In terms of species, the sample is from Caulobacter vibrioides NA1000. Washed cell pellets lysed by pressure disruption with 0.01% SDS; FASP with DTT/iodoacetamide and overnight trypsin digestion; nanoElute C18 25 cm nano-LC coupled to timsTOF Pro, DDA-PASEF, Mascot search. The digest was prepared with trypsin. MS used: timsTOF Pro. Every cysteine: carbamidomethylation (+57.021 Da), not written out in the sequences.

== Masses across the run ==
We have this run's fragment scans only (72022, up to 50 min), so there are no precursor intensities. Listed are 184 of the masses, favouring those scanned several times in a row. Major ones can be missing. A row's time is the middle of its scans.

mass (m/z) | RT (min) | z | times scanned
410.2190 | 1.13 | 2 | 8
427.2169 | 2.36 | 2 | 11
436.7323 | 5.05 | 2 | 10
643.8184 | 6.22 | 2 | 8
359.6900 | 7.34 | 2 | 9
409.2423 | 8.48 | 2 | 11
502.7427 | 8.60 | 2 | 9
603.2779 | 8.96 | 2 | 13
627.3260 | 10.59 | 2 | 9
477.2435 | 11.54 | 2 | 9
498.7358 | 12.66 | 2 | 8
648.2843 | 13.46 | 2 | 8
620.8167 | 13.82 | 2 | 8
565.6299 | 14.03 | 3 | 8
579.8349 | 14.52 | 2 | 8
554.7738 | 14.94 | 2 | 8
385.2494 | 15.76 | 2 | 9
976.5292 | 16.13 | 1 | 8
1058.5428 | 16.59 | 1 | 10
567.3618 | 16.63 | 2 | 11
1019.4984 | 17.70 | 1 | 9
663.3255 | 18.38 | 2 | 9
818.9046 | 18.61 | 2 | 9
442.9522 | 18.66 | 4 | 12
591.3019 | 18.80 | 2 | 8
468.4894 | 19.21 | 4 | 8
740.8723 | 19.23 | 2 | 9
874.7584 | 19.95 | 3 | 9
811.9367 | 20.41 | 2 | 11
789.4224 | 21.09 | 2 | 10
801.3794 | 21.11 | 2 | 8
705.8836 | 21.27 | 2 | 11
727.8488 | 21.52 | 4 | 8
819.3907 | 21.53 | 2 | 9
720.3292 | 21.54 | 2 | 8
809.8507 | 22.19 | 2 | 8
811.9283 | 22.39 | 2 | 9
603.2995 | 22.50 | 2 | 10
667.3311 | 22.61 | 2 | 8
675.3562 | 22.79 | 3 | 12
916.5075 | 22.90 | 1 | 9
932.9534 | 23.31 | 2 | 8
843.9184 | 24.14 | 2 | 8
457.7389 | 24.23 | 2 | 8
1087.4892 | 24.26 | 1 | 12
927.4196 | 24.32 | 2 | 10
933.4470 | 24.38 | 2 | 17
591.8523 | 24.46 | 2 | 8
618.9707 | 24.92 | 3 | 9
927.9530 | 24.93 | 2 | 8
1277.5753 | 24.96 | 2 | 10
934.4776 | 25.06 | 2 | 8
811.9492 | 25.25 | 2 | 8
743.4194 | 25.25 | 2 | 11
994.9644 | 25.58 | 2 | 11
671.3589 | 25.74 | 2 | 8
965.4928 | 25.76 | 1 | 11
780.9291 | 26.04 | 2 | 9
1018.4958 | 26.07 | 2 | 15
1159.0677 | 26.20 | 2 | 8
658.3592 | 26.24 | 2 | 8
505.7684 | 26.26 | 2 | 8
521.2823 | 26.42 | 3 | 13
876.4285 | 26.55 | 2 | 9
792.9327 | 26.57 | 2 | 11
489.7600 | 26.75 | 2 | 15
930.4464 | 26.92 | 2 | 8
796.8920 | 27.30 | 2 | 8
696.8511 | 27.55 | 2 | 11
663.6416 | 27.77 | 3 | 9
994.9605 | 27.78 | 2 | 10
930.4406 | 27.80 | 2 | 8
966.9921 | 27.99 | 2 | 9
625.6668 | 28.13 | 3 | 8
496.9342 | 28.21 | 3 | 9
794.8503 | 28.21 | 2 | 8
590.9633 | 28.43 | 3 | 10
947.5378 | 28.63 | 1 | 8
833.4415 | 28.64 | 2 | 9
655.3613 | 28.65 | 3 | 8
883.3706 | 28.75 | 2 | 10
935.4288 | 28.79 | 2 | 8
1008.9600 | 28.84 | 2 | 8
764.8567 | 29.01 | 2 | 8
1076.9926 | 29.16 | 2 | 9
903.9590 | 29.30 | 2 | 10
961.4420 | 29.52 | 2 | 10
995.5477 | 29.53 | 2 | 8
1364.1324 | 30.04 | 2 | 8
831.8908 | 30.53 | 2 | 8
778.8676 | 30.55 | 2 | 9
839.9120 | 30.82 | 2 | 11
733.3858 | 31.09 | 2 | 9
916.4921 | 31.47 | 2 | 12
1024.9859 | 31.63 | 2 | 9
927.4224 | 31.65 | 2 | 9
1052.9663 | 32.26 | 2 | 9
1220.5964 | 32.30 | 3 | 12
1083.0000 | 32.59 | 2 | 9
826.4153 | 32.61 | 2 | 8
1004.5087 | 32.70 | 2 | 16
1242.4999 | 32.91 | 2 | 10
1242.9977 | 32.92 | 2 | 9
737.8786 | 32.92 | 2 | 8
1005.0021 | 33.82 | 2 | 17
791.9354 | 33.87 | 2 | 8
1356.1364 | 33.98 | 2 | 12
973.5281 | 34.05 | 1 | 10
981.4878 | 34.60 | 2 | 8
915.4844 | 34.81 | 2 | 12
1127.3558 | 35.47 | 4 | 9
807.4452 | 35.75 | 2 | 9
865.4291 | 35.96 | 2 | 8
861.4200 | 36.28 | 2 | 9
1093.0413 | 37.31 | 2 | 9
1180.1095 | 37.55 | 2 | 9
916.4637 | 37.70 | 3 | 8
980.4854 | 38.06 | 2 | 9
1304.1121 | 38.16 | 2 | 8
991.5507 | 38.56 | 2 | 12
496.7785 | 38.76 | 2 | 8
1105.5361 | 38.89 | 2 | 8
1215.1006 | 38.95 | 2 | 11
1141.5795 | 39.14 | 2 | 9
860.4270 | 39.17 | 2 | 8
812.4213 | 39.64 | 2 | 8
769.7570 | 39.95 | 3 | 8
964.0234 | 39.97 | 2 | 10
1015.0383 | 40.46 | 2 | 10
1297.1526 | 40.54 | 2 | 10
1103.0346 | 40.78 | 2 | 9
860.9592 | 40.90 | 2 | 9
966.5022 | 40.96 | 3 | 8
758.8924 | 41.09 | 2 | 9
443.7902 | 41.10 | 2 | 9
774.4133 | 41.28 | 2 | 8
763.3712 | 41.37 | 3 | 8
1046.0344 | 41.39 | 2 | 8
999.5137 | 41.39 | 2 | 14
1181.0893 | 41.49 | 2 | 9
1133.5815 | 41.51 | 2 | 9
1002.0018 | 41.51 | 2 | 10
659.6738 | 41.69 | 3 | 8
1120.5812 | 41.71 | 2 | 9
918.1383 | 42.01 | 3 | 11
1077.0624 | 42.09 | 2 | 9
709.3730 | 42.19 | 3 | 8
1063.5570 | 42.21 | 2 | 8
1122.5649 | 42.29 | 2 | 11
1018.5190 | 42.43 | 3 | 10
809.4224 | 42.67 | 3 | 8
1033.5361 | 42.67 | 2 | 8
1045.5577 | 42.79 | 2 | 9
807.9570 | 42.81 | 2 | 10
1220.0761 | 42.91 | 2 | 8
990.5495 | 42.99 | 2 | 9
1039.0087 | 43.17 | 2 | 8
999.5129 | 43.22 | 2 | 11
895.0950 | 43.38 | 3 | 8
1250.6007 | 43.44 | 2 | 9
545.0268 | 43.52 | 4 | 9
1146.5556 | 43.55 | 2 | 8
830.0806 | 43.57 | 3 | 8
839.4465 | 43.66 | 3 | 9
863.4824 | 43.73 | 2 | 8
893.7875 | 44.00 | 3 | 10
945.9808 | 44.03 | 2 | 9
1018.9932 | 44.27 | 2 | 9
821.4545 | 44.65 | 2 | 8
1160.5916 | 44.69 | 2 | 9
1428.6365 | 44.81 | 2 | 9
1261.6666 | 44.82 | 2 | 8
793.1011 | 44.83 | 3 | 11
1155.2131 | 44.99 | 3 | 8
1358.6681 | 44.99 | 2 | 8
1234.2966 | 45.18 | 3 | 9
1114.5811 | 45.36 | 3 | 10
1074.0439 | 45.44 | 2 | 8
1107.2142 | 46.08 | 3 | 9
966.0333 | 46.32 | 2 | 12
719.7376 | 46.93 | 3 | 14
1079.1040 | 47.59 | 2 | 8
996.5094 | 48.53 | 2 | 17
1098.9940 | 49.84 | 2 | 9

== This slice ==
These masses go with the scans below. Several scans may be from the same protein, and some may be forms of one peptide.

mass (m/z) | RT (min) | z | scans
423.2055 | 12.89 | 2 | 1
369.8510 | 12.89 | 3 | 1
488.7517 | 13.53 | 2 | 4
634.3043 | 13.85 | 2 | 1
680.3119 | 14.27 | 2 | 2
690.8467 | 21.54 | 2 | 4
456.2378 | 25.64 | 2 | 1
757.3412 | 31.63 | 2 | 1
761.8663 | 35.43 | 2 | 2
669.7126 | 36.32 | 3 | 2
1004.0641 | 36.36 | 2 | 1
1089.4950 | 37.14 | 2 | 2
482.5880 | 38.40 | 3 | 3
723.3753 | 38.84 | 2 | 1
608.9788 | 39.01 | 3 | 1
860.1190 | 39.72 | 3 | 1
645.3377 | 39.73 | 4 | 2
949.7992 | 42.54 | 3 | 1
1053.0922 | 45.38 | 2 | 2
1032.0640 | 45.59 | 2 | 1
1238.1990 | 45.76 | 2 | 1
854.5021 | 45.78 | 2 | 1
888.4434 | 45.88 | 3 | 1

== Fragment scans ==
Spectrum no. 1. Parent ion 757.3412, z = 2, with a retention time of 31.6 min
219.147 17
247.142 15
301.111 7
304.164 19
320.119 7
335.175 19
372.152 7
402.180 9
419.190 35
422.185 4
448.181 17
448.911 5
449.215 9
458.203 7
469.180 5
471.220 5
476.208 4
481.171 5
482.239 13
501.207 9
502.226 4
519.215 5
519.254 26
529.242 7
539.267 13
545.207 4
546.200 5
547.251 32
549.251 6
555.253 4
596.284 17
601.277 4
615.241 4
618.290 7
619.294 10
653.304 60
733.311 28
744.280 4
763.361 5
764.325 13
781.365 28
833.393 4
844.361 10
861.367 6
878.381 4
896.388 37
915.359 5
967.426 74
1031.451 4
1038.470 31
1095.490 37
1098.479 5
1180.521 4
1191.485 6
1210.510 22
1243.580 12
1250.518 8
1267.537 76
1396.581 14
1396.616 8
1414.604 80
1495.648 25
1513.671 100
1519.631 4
Likeliest peptide: unknown

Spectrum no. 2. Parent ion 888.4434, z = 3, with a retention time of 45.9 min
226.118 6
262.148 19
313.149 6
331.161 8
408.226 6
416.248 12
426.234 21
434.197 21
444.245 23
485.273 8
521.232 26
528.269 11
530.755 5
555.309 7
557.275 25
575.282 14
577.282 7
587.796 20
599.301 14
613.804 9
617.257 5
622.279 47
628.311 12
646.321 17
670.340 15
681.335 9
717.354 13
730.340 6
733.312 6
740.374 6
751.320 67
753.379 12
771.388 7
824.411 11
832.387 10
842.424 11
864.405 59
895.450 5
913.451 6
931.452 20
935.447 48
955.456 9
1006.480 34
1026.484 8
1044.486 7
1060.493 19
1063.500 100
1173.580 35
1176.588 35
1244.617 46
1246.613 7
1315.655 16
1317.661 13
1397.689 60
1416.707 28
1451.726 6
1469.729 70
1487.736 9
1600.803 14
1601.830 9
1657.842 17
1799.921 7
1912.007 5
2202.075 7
Likeliest peptide: ATGTIMAADVEIAATAIGAALETSGDSR (very strong, 99%)
Protein: Stalk cross-band protein StpB (stpB, A0A0H3CAY8)
Interpreted peaks: y2 at 262.148 | y4 at 434.197 | y5 at 521.232 | y6 at 622.279 | y7 at 751.320 | y8 at 864.405 | y9 at 935.447 | y10 at 1006.480 | y11 at 1063.500 | y12 at 1176.588 | b4 at 331.161 | b5 at 444.245 | b6 at 575.282 | b7 at 646.321 | b8 at 717.354 | b9 at 832.387 | b10 at 931.452 | b11 at 1060.493 | b12 at 1173.580 | b13 at 1244.617 | b14 at 1315.655 | b15 at 1416.707 | b16 at 1487.736 | b18 at 1657.842 | b20 at 1799.921 | y7-H2O at 733.312 | y23-H2O at 2202.075 | b4-H2O at 313.149 | b5-H2O at 426.234 | b6-H2O at 557.275 | b7-H2O at 628.311 | b10-H2O at 913.451 | b16-H2O at 1469.729 | a5 at 416.248

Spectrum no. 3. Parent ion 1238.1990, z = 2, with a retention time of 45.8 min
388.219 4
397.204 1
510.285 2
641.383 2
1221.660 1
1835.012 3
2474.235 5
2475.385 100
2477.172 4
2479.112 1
Likeliest peptide: DVISLLPHTFGEATPLLAVLPSGK (weak, 60%)
Protein: Sphingosine kinase/diacylglycerol kinase-related protein (CCNA_01218, A0A0H3C600), if the peptide is right
Interpreted peaks: y4 at 388.219 | y18 at 1835.012 | b6 at 641.383 | b4-H2O at 397.204 | b5-H2O at 510.285 | precursor at 2475.385

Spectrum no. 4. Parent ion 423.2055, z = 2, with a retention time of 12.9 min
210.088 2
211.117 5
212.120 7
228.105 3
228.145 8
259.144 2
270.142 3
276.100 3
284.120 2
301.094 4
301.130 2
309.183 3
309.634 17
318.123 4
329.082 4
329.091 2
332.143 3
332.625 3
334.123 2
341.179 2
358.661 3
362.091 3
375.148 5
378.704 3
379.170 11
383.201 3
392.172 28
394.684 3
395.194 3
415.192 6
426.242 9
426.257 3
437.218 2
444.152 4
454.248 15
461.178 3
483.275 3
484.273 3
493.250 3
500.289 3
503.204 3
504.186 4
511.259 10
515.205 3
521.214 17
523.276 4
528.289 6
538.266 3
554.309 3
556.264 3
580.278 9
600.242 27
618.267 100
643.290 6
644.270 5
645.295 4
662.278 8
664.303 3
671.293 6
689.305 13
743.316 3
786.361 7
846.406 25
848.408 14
Likeliest peptide: ARPEGCR (very strong, 98%)
Protein: Stalk cross-band protein StpB (stpB, A0A0H3CAY8)
Interpreted peaks: y3 at 392.172 | y4 at 521.214 | y5 at 618.267 | y5^2 at 309.634 | b2 at 228.145 | b4 at 454.248 | b5 at 511.259 | b6 at 671.293 | y2-NH3 at 318.123 | y3-NH3 at 375.148 | y4-H2O at 503.204 | y4-NH3 at 504.186 | y6-NH3^2 at 379.170 | b2-NH3 at 211.117 | b4-NH3 at 437.218 | b5-H2O at 493.250 | RPE internal at 383.201 | PEGC internal at 444.152

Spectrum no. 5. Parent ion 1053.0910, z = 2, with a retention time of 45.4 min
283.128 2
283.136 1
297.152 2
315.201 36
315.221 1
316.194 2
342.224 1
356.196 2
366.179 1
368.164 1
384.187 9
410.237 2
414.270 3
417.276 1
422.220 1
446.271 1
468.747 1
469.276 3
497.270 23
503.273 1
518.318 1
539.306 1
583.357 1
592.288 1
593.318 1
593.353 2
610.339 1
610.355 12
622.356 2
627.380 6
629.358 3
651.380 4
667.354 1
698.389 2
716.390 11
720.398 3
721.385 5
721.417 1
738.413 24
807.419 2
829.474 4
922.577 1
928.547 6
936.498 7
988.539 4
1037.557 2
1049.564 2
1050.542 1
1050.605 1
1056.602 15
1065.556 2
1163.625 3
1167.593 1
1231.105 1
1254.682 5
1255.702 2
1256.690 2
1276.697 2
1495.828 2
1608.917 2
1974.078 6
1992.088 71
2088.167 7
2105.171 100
Likeliest peptide: unknown

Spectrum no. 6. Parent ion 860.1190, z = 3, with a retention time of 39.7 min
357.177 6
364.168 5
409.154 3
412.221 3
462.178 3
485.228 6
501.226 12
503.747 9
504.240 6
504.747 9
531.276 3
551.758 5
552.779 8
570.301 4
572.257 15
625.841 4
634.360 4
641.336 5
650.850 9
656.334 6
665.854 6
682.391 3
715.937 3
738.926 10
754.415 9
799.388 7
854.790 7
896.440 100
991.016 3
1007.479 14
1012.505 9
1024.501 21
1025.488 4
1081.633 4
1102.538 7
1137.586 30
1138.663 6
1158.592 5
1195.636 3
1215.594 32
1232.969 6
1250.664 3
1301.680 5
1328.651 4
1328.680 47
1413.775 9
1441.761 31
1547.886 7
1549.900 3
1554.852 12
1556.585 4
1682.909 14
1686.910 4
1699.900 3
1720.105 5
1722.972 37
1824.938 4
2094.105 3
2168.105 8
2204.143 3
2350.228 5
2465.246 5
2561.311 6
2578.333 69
Likeliest peptide: IDQQIRPCFGLLLQPNLAHGCK (very strong, 99%)
Protein: Stalk cross-band protein StpB (stpB, A0A0H3CAY8)
Interpreted peaks: y3 at 364.168 | y4 at 501.226 | y5 at 572.257 | y7 at 799.388 | y8 at 896.440 | y9 at 1024.501 | y10 at 1137.586 | y11 at 1250.664 | y11^2 at 625.841 | y12^2 at 682.391 | y16 at 1824.938 | y17^2 at 991.016 | y18 at 2094.105 | y20 at 2350.228 | y21 at 2465.246 | b3 at 357.177 | b4 at 485.228 | b6 at 754.415 | b9 at 1158.592 | b10 at 1215.594 | b11 at 1328.680 | b12 at 1441.761 | b13 at 1554.852 | b14 at 1682.909 | y9-NH3 at 1007.479 | y9-NH3^2 at 504.240 | b11-NH3^2 at 656.334 | a12 at 1413.775 | precursor at 2578.333 | PCFG internal at 462.178

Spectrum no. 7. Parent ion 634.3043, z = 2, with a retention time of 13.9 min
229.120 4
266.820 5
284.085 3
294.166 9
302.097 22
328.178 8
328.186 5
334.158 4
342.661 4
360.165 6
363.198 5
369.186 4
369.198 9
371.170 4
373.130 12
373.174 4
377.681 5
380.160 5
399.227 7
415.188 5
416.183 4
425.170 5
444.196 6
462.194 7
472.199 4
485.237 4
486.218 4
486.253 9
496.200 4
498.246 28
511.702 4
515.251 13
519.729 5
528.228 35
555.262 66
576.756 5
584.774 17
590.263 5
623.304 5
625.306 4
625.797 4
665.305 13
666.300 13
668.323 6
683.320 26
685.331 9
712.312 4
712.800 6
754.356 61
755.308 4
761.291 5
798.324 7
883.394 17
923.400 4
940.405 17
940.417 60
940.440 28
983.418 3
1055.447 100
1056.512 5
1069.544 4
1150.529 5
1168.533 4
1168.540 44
Likeliest peptide: VLDGEAQGEGHR (very strong, 99%)
Protein: Sphingosine kinase/diacylglycerol kinase-related protein (CCNA_01218, A0A0H3C600)
Interpreted peaks: y3 at 369.198 | y4 at 498.246 | y5 at 555.262 | y6 at 683.320 | y7 at 754.356 | y7^2 at 377.681 | y8 at 883.394 | y9 at 940.417 | y10 at 1055.447 | y10^2 at 528.228 | y11 at 1168.533 | y11^2 at 584.774 | b3 at 328.186 | y2-H2O at 294.166 | y6-H2O at 665.305 | y6-NH3 at 666.300 | y9-NH3 at 923.400 | y9-NH3^2 at 462.194 | y11-H2O at 1150.529 | precursor-H2O^2 at 625.306 | precursor-NH3^2 at 625.797 | LD internal at 229.120 | DGE-H2O internal at 284.085 | DGE internal at 302.097

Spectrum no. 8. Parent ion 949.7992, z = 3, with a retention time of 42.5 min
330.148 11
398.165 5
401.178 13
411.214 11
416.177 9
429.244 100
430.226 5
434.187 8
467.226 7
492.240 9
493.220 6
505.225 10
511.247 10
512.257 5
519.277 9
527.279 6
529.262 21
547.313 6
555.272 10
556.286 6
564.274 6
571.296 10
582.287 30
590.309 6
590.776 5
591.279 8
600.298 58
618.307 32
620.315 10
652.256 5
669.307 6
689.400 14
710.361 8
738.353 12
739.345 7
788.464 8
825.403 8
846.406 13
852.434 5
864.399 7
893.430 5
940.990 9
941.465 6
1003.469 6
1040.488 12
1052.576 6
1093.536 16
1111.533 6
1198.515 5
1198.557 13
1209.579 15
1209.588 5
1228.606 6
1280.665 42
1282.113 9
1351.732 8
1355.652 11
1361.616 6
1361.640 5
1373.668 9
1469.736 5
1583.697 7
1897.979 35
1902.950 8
Likeliest peptide: VWDINGGSLTTTAGLYSASQDYATDLK (strong, 90%)
Protein: TonB-dependent receptor (CCNA_03249, A0A0H3CBW4)
Interpreted peaks: y5 at 547.313 | y6 at 710.361 | y7 at 825.403 | y9 at 1040.488 | y10 at 1111.533 | y11 at 1198.557 | y12 at 1361.616 | b3 at 401.178 | b14 at 1373.668 | y10-H2O at 1093.536 | y11-H2O^2 at 590.776 | y11-NH3^2 at 591.279 | b12-NH3 at 1228.606 | b14-H2O at 1355.652 | b15-NH3 at 1469.736
Likely interfering peptide: STSGTLAPMTYVFIPANK, charge 2, m/z 949.49; its peaks: y4 at 429.244 | b5 at 434.187 | b7 at 618.307 | y6 at 689.400 | y7 at 788.464 | b9 at 846.406 | y9 at 1052.576 | b12 at 1209.579 | y11 at 1280.665

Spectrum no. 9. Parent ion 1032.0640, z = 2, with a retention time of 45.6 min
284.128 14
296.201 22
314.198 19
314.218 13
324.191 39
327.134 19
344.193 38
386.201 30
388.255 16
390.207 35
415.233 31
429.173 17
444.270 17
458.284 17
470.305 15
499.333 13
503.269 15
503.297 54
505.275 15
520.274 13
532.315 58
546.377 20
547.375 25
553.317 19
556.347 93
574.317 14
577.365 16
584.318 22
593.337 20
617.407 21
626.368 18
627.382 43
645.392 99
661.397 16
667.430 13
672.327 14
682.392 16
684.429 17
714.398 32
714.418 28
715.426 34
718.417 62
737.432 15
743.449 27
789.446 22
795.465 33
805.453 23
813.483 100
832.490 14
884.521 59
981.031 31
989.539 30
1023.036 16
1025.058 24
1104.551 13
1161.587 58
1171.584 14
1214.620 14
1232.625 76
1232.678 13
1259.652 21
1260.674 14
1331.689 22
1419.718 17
Likeliest peptide: FLTVLASVAGDGQSTLINTR (strong, 90%)
Protein: TonB-dependent receptor (CCNA_03249, A0A0H3CBW4)
Interpreted peaks: y3 at 390.207 | y4 at 503.297 | y9 at 989.539 | y10 at 1104.551 | y11 at 1161.587 | y12 at 1232.625 | y13 at 1331.689 | b6 at 645.392 | b13 at 1259.652 | y12-H2O at 1214.620 | b3-H2O at 344.193 | b5-H2O at 556.347 | b6-H2O at 627.382 | b7-H2O at 714.418 | b8-H2O at 813.483 | b9-H2O at 884.521 | precursor-H2O^2 at 1023.036

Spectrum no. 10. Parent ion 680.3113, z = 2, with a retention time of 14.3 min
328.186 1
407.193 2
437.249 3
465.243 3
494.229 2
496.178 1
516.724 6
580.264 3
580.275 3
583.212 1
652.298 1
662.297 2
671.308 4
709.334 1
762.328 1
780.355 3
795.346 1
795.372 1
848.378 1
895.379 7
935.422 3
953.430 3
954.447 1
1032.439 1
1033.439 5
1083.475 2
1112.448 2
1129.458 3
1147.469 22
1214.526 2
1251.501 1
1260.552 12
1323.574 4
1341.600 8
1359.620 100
Likeliest peptide: VIDHDQSASMEK (very strong, 99%)
Protein: Sulfate adenylyltransferase subunit 2 (cysD, Q9A881)
Interpreted peaks: y3 at 407.193 | y4 at 494.229 | y6 at 652.298 | y7 at 780.355 | y8 at 895.379 | y9 at 1032.439 | y9^2 at 516.724 | y10 at 1147.469 | y11 at 1260.552 | b3 at 328.186 | b4 at 465.243 | b5 at 580.275 | b7 at 795.372 | b9 at 953.430 | y10-H2O at 1129.458 | b8-H2O at 848.378 | b9-H2O at 935.422 | a4 at 437.249 | precursor-H2O^2 at 671.308 | precursor at 1359.620 | DHDQ internal at 496.178

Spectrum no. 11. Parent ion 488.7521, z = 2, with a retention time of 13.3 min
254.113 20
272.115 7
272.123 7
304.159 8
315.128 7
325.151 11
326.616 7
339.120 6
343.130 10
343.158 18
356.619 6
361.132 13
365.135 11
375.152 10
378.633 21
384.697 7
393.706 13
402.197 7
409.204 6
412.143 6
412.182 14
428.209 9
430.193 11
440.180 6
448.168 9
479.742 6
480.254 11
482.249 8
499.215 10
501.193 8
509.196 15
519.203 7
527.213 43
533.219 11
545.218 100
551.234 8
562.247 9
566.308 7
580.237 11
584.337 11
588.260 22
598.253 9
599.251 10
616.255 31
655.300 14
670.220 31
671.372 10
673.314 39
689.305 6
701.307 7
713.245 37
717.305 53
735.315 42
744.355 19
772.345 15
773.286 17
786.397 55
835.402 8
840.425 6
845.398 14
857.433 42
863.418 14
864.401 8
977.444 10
Likeliest peptide: IKPSSASDAT (very strong, 99%)
Protein: Membrane-associated phospholipid phosphatase (CCNA_03113, A0A0H3CAS9)
Interpreted peaks: y6 at 551.234 | y8 at 735.315 | y9 at 863.418 | b6 at 584.337 | b7 at 671.372 | b8 at 786.397 | b8^2 at 393.706 | b9 at 857.433 | y4-H2O at 375.152 | y6-H2O at 533.219 | y8-H2O at 717.305 | y9-H2O at 845.398 | b8-H2O^2 at 384.697 | b9-NH3 at 840.425 | precursor-H2O^2 at 479.742 | PSS-H2O internal at 254.113 | PSS internal at 272.123 | SASD internal at 361.132 | PSSAS internal at 430.193 | PSSASD internal at 545.218

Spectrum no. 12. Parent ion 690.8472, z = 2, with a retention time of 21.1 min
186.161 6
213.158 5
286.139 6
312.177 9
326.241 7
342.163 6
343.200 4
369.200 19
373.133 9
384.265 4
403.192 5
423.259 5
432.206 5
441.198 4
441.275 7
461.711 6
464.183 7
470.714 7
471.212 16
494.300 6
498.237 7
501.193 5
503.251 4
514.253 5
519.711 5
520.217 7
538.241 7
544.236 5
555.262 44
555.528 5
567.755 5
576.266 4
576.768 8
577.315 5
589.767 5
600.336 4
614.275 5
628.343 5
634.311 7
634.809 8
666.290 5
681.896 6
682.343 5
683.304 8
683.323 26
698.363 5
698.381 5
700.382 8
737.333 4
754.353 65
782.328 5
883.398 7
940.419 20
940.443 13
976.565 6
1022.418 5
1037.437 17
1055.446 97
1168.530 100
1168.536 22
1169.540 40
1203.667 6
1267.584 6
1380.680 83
Relative to scan 7, the neutral mass is about 113.09 Da heavier. Shared peaks include that scan's y4, y5, y6, y7, y8, y9, y10 and y11. Shifted by that mass: that scan's b3 to 441.275 (b4 here).
Likeliest peptide: LVLDGEAQGEGHR (very strong, 99%)
Protein: Sphingosine kinase/diacylglycerol kinase-related protein (CCNA_01218, A0A0H3C600)
Interpreted peaks: y2 at 312.177 | y3 at 369.200 | y4 at 498.237 | y5 at 555.262 | y6 at 683.323 | y6^2 at 342.163 | y7 at 754.353 | y8 at 883.398 | y9 at 940.419 | y9^2 at 470.714 | y10 at 1055.446 | y11 at 1168.536 | y12 at 1267.584 | y12^2 at 634.311 | b2 at 213.158 | b3 at 326.241 | b4 at 441.275 | b7 at 698.381 | y5-NH3 at 538.241 | y6-NH3 at 666.290 | y7-NH3 at 737.333 | y9-H2O^2 at 461.711 | y10-H2O at 1037.437 | y10-NH3^2 at 519.711 | y11-NH3^2 at 576.266 | b4-H2O at 423.259 | precursor-NH3^2 at 682.343 | precursor at 1380.680 | LDG internal at 286.139 | DGEA internal at 373.133 | y12^2+i at 634.809

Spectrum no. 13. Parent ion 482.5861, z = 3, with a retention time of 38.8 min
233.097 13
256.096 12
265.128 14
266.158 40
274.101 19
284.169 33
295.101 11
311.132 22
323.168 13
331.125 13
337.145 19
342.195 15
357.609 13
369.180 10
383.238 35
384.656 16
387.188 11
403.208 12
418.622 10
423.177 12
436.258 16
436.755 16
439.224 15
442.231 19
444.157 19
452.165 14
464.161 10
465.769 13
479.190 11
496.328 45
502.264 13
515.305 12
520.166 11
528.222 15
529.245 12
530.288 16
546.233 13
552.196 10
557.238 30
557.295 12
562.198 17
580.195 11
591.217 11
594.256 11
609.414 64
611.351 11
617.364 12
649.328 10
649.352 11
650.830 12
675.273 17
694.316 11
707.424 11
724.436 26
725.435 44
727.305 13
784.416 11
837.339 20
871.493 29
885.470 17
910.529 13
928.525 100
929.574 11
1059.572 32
Likeliest peptide: IGSEMGFDLLVHK (very strong, 99%)
Protein: Sulfate adenylyltransferase subunit 2 (cysD, Q9A881)
Interpreted peaks: y2 at 284.169 | y3 at 383.238 | y4 at 496.328 | y5 at 609.414 | y6 at 724.436 | y7 at 871.493 | y7^2 at 436.258 | y8 at 928.525 | y9 at 1059.572 | y9^2 at 530.288 | b4 at 387.188 | b8 at 837.339 | y8-H2O at 910.529 | b4-H2O at 369.180 | b6-H2O at 557.238

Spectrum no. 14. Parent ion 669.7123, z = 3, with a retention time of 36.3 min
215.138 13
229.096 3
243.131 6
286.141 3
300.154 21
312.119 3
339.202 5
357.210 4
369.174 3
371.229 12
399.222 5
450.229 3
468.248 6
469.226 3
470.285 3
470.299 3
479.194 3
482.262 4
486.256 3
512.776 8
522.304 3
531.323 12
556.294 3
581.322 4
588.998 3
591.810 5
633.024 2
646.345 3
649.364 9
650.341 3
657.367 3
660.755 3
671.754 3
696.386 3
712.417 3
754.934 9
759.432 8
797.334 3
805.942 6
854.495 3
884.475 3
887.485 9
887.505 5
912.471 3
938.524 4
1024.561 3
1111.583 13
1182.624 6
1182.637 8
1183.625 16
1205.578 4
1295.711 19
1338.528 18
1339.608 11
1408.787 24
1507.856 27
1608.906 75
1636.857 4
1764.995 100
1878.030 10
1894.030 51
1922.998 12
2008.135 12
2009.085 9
Likeliest peptide: IEGVTVILASHQLDEVKR (very strong, 99%)
Protein: ABC-type multidrug transport system, ATPase component (CCNA_01335, A0A0H3C936)
Interpreted peaks: y4 at 531.323 | y5 at 646.345 | y6 at 759.432 | y7 at 887.485 | y8 at 1024.561 | y8^2 at 512.776 | y9 at 1111.583 | y9^2 at 556.294 | y10 at 1182.624 | y10^2 at 591.810 | y11 at 1295.711 | y12 at 1408.787 | y13 at 1507.856 | y14 at 1608.906 | y15^2 at 854.495 | y16 at 1764.995 | y16^3 at 588.998 | y17 at 1894.030 | b2 at 243.131 | b3 at 300.154 | b4 at 399.222 | b7 at 712.417 | y12-NH3^2 at 696.386 | y17-H2O^2 at 938.524 | b5-H2O at 482.262 | b6-H2O at 581.322 | a2 at 215.138 | a4 at 371.229 | EGV internal at 286.141 | EVK-H2O internal at 339.202 | EVK internal at 357.210

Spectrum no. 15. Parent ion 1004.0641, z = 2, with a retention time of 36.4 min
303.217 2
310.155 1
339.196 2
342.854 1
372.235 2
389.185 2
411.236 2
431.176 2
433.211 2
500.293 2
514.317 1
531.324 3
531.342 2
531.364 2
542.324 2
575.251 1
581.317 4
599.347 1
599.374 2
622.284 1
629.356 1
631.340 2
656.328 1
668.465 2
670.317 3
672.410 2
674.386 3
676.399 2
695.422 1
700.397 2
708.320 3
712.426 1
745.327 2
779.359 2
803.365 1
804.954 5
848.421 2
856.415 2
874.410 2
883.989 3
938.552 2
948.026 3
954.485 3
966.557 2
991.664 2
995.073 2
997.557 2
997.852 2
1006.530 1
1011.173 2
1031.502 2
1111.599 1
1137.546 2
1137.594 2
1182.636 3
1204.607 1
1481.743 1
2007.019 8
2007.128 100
Same neutral mass as scan 14, in a different charge state and at about the same time. The peaks in common include scan 14's b7, y4, y9 and y10.
Likeliest peptide: IEGVTVILASHQLDEVKR (strong, 90%)
Protein: ABC-type multidrug transport system, ATPase component (CCNA_01335, A0A0H3C936)
Interpreted peaks: y2 at 303.217 | y4 at 531.324 | y9 at 1111.599 | y10 at 1182.636 | y14^2 at 804.954 | b6 at 599.347 | b7 at 712.426 | precursor-H2O^2 at 995.073

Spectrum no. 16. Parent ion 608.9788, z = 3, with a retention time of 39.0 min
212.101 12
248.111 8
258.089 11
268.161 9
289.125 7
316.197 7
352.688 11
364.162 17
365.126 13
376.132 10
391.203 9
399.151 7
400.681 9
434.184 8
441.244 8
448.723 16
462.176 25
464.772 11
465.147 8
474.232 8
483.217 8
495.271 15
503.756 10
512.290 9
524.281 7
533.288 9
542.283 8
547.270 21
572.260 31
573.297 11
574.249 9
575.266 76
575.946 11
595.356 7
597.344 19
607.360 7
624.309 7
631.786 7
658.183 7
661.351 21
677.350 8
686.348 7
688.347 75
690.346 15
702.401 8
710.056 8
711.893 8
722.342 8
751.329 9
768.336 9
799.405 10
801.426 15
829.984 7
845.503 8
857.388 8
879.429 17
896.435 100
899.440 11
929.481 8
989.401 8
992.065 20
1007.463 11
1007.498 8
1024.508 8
Compared with scan 6, this peptide measures about 753.42 Da lighter. Shared peaks include that scan's y3, y5, y8 and y9. Moved by the same mass: that scan's b10 to 462.176 (b4 here), b11 to 575.266 (b5 here), b12 to 688.347 (b6 here), b13 to 801.426 (b7 here), b14 to 929.481 (b8 here).
Likeliest peptide: PCFGLLLQPNLAHGCK (very strong, 99%)
Protein: Stalk cross-band protein StpB (stpB, A0A0H3CAY8)
Interpreted peaks: y3 at 364.162 | y5 at 572.260 | y8 at 896.435 | y8^2 at 448.723 | y9 at 1024.508 | b2 at 258.089 | b4 at 462.176 | b5 at 575.266 | b6 at 688.347 | b7 at 801.426 | b8 at 929.481 | y8-NH3 at 879.429 | y9-NH3 at 1007.463 | a4 at 434.184 | a5 at 547.270 | PN internal at 212.101 | CFG internal at 365.126

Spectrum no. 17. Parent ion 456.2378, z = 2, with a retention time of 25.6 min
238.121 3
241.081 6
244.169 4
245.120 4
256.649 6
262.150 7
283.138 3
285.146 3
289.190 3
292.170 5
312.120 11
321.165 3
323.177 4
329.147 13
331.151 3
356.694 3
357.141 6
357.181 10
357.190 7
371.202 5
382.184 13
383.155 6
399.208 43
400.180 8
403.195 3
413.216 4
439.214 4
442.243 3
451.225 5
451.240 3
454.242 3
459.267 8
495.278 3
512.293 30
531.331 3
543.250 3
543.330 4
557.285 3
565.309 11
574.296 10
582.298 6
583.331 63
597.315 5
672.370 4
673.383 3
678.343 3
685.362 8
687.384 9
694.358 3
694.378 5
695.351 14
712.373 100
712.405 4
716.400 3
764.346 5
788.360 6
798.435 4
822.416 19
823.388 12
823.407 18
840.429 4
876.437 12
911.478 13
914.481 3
Likeliest peptide: unassigned

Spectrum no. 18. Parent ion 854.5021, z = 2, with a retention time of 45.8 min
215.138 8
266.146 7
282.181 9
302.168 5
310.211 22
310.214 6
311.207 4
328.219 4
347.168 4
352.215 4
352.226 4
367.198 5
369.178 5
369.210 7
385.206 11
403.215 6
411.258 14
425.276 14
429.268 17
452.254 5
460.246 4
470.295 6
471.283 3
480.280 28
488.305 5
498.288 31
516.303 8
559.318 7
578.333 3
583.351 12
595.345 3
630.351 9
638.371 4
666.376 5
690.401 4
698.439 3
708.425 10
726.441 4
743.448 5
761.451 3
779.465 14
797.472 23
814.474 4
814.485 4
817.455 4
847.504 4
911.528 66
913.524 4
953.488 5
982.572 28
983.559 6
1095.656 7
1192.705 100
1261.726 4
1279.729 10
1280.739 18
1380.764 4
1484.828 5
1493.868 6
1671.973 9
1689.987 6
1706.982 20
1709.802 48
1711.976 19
Likeliest peptide: LTLTSPLAPALAVLGDR (very strong, 99%)
Protein: ABC-type multidrug transport system, ATPase component (CCNA_01335, A0A0H3C936)
Interpreted peaks: y3 at 347.168 | y4 at 460.246 | y5 at 559.318 | y6 at 630.351 | y7 at 743.448 | y8 at 814.474 | y9 at 911.528 | y10 at 982.572 | y11 at 1095.656 | y12 at 1192.705 | y13 at 1279.729 | y14 at 1380.764 | y15 at 1493.868 | b2 at 215.138 | b3 at 328.219 | b4 at 429.268 | b5 at 516.303 | b7 at 726.441 | b8 at 797.472 | y13-H2O at 1261.726 | b3-H2O at 310.214 | b4-H2O at 411.258 | b5-H2O at 498.288 | b6-H2O at 595.345 | b7-H2O at 708.425 | b8-H2O at 779.465 | a5 at 488.305 | a7 at 698.439 | PLA internal at 282.181 | LTS internal at 302.168 | SPLA internal at 369.210 | VLGD internal at 385.206 | TLTS internal at 403.215

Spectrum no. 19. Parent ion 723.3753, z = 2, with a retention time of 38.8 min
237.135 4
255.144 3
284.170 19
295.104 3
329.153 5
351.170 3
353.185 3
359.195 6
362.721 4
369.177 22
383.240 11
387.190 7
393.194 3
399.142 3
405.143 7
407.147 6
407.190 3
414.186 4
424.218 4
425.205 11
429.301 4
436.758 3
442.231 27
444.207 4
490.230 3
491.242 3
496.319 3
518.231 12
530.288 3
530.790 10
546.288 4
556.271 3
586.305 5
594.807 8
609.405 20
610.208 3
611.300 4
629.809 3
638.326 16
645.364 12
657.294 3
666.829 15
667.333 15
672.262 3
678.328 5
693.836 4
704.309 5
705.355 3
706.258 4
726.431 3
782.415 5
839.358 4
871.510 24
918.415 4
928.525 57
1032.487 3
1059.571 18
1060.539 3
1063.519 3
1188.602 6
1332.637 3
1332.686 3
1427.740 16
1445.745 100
Same neutral mass as scan 13, at another charge and at about the same time. Recurring here: that scan's y2, y3, y4, y5, y7, y8, y9 and y9^2.
Likeliest peptide: IGSEMGFDLLVHK (very strong, 99%)
Protein: Sulfate adenylyltransferase subunit 2 (cysD, Q9A881)
Interpreted peaks: y2 at 284.170 | y3 at 383.240 | y4 at 496.319 | y5 at 609.405 | y6^2 at 362.721 | y7 at 871.510 | y8 at 928.525 | y9 at 1059.571 | y9^2 at 530.288 | y10 at 1188.602 | y10^2 at 594.807 | y11^2 at 638.326 | y12 at 1332.686 | y12^2 at 666.829 | b4 at 387.190 | b5 at 518.231 | b10 at 1063.519 | y10-NH3^2 at 586.305 | y11-NH3^2 at 629.809 | b4-H2O at 369.177 | b7-H2O at 704.309 | a4 at 359.195 | a5 at 490.230 | precursor at 1445.745 | VH internal at 237.135 | GSEM internal at 405.143 | y12^2+i at 667.333

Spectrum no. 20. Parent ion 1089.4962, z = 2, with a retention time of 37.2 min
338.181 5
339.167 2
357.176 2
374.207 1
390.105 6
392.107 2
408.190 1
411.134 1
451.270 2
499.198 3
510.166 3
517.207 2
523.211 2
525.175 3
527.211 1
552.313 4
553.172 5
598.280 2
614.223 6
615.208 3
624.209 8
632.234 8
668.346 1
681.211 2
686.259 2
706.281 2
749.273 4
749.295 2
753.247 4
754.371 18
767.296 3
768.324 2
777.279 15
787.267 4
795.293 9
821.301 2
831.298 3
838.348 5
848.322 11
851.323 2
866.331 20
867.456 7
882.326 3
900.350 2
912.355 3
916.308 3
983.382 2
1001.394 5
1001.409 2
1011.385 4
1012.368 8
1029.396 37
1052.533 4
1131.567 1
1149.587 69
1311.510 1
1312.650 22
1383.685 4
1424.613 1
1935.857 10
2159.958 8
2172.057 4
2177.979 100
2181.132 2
Likeliest peptide: EINCDYAYPGQISDTLYR (very strong, 99%)
Protein: Stalk cross-band protein StpB (stpB, A0A0H3CAY8)
Interpreted peaks: y2 at 338.181 | y3 at 451.270 | y4 at 552.313 | y6 at 754.371 | y7 at 867.456 | y9 at 1052.533 | y10 at 1149.587 | y11 at 1312.650 | y12 at 1383.685 | y16 at 1935.857 | b3 at 357.176 | b4 at 517.207 | b5 at 632.234 | b6 at 795.293 | b7 at 866.331 | b8 at 1029.396 | b12 at 1424.613 | y10-H2O at 1131.567 | b3-H2O at 339.167 | b4-H2O at 499.198 | b5-H2O at 614.223 | b5-NH3 at 615.208 | b6-H2O at 777.279 | b7-H2O at 848.322 | b8-H2O at 1011.385 | b8-NH3 at 1012.368 | a6 at 767.296 | precursor at 2177.979 | NCD internal at 390.105 | CDYA internal at 510.166 | NCDY internal at 553.172 | PGQISD internal at 598.280

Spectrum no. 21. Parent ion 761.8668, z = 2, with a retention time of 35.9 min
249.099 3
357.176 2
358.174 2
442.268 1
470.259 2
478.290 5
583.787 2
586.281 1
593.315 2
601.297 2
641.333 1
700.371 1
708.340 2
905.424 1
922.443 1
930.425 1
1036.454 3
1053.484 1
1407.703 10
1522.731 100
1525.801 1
Likeliest peptide: DGALIMVDDDRFR (very strong, 99%)
Protein: Sulfate adenylyltransferase subunit 2 (cysD, Q9A881)
Interpreted peaks: y3 at 478.290 | y4 at 593.315 | y5 at 708.340 | y7 at 922.443 | y8 at 1053.484 | y9^2 at 583.787 | y12 at 1407.703 | b4 at 357.176 | b5 at 470.259 | b6 at 601.297 | b7 at 700.371 | b9 at 930.425 | y7-NH3 at 905.424 | y8-NH3 at 1036.454 | a5 at 442.268 | precursor at 1522.731

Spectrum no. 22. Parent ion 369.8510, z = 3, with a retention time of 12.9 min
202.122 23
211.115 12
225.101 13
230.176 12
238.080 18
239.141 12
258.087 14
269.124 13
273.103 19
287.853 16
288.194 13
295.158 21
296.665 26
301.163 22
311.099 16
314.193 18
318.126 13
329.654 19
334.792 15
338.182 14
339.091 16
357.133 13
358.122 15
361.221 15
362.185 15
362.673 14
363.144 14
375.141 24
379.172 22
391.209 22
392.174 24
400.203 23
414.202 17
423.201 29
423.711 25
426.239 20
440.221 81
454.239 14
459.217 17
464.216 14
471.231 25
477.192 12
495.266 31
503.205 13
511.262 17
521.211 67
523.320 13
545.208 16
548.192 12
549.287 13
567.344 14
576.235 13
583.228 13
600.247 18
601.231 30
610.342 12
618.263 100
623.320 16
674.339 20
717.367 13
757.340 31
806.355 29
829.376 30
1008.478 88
Against scan 4, the neutral mass is about 262.13 Da heavier. The peaks in common include that scan's y3, y4 and y5.
Likeliest peptide: VYARPEGCR (very strong, 99%)
Protein: Stalk cross-band protein StpB (stpB, A0A0H3CAY8)
Interpreted peaks: y3 at 392.174 | y4 at 521.211 | y5 at 618.263 | y7^2 at 423.201 | y8 at 1008.478 | y2-NH3 at 318.126 | y3-NH3 at 375.141 | y4-H2O at 503.205 | y5-H2O at 600.247 | y5-NH3 at 601.231 | y6-NH3 at 757.340 | y6-NH3^2 at 379.172 | y7-H2O^2 at 414.202 | YAR internal at 391.209 | RPEG internal at 440.221 | ARPE internal at 454.239

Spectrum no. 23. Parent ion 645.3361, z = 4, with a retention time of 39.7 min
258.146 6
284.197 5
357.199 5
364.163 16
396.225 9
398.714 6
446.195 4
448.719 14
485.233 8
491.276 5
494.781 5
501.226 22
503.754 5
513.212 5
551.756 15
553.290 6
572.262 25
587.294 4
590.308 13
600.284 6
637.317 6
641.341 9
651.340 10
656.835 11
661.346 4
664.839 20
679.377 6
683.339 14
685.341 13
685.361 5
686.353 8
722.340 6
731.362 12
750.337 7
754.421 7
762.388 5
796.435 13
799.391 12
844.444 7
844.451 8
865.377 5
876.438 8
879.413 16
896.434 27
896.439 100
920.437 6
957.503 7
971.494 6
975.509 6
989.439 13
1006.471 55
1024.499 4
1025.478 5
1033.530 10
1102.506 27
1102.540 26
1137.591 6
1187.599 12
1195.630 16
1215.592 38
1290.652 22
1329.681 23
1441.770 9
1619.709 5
The same neutral mass as scan 6, at another charge and at about the same time. The peaks in common include scan 6's b12, y3, y4, y5, y7, y8, y9 and y10.
Likeliest peptide: IDQQIRPCFGLLLQPNLAHGCK (very strong, 99%)
Protein: Stalk cross-band protein StpB (stpB, A0A0H3CAY8)
Interpreted peaks: y3 at 364.163 | y4 at 501.226 | y5 at 572.262 | y6 at 685.341 | y7 at 799.391 | y8 at 896.439 | y8^2 at 448.719 | y9 at 1024.499 | y10 at 1137.591 | b4 at 485.233 | b6 at 754.421 | b10 at 1215.592 | b11^2 at 664.839 | b12 at 1441.770 | y8-NH3 at 879.413 | a10 at 1187.599 | GLL internal at 284.197 | PNLA internal at 396.225 | PNLAHG internal at 590.308

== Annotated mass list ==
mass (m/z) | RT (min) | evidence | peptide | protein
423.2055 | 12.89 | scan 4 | ARPEGCR | stpB
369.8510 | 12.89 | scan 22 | VYARPEGCR | stpB
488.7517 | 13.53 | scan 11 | IKPSSASDAT | Membrane-associated phospholipid phosphatase (A0A0H3CAS9)
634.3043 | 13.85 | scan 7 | VLDGEAQGEGHR | Sphingosine kinase/diacylglycerol kinase-related protein (A0A0H3C600)
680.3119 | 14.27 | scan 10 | VIDHDQSASMEK | cysD
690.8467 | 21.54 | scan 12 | LVLDGEAQGEGHR | Sphingosine kinase/diacylglycerol kinase-related protein (A0A0H3C600)
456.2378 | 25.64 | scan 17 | unknown | -
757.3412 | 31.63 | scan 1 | unknown | -
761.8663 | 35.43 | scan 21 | DGALIMVDDDRFR | cysD
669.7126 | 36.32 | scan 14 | IEGVTVILASHQLDEVKR | ABC-type multidrug transport system, ATPase component (A0A0H3C936)
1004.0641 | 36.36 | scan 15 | IEGVTVILASHQLDEVKR | ABC-type multidrug transport system, ATPase component (A0A0H3C936)
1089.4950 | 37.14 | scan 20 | EINCDYAYPGQISDTLYR | stpB
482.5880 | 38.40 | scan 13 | IGSEMGFDLLVHK | cysD
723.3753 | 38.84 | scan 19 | IGSEMGFDLLVHK | cysD
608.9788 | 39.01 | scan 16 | PCFGLLLQPNLAHGCK | stpB
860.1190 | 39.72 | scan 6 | IDQQIRPCFGLLLQPNLAHGCK | stpB
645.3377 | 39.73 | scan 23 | IDQQIRPCFGLLLQPNLAHGCK | stpB
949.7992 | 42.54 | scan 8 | VWDINGGSLTTTAGLYSASQDYATDLK | TonB-dependent receptor (A0A0H3CBW4)
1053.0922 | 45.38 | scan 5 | unknown | -
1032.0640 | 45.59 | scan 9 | FLTVLASVAGDGQSTLINTR | TonB-dependent receptor (A0A0H3CBW4)
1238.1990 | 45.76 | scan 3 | DVISLLPHTFGEATPLLAVLPSGK (uncertain) | Sphingosine kinase/diacylglycerol kinase-related protein (A0A0H3C600), if the peptide is right
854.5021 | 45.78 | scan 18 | LTLTSPLAPALAVLGDR | ABC-type multidrug transport system, ATPase component (A0A0H3C936)
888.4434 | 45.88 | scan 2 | ATGTIMAADVEIAATAIGAALETSGDSR | stpB

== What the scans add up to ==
- Scans 2, 4, 6, 16, 20, 22 and 23: 6 peptides of Stalk cross-band protein StpB (stpB, A0A0H3CAY8). These scans cover residues 35-56, 91-108, 235-262 and 391-399 of its 474 residues.
- Scans 7 and 12: 2 peptides of Sphingosine kinase/diacylglycerol kinase-related protein (CCNA_01218, A0A0H3C600). These scans cover residues 219-231 of its 330 residues. Scan 3 may belong here too.
- Scans 8 and 9: 2 peptides of TonB-dependent receptor (CCNA_03249, A0A0H3CBW4). These scans cover residues 432-478 of its 840 residues.
- Scans 10, 13, 19 and 21: 3 peptides of Sulfate adenylyltransferase subunit 2 (cysD, Q9A881). These scans cover residues 88-100, 229-241 and 293-304 of its 311 residues.
- Scans 14, 15 and 18: 2 peptides of ABC-type multidrug transport system, ATPase component (CCNA_01335, A0A0H3C936). These scans cover residues 178-195 and 226-242 of its 305 residues.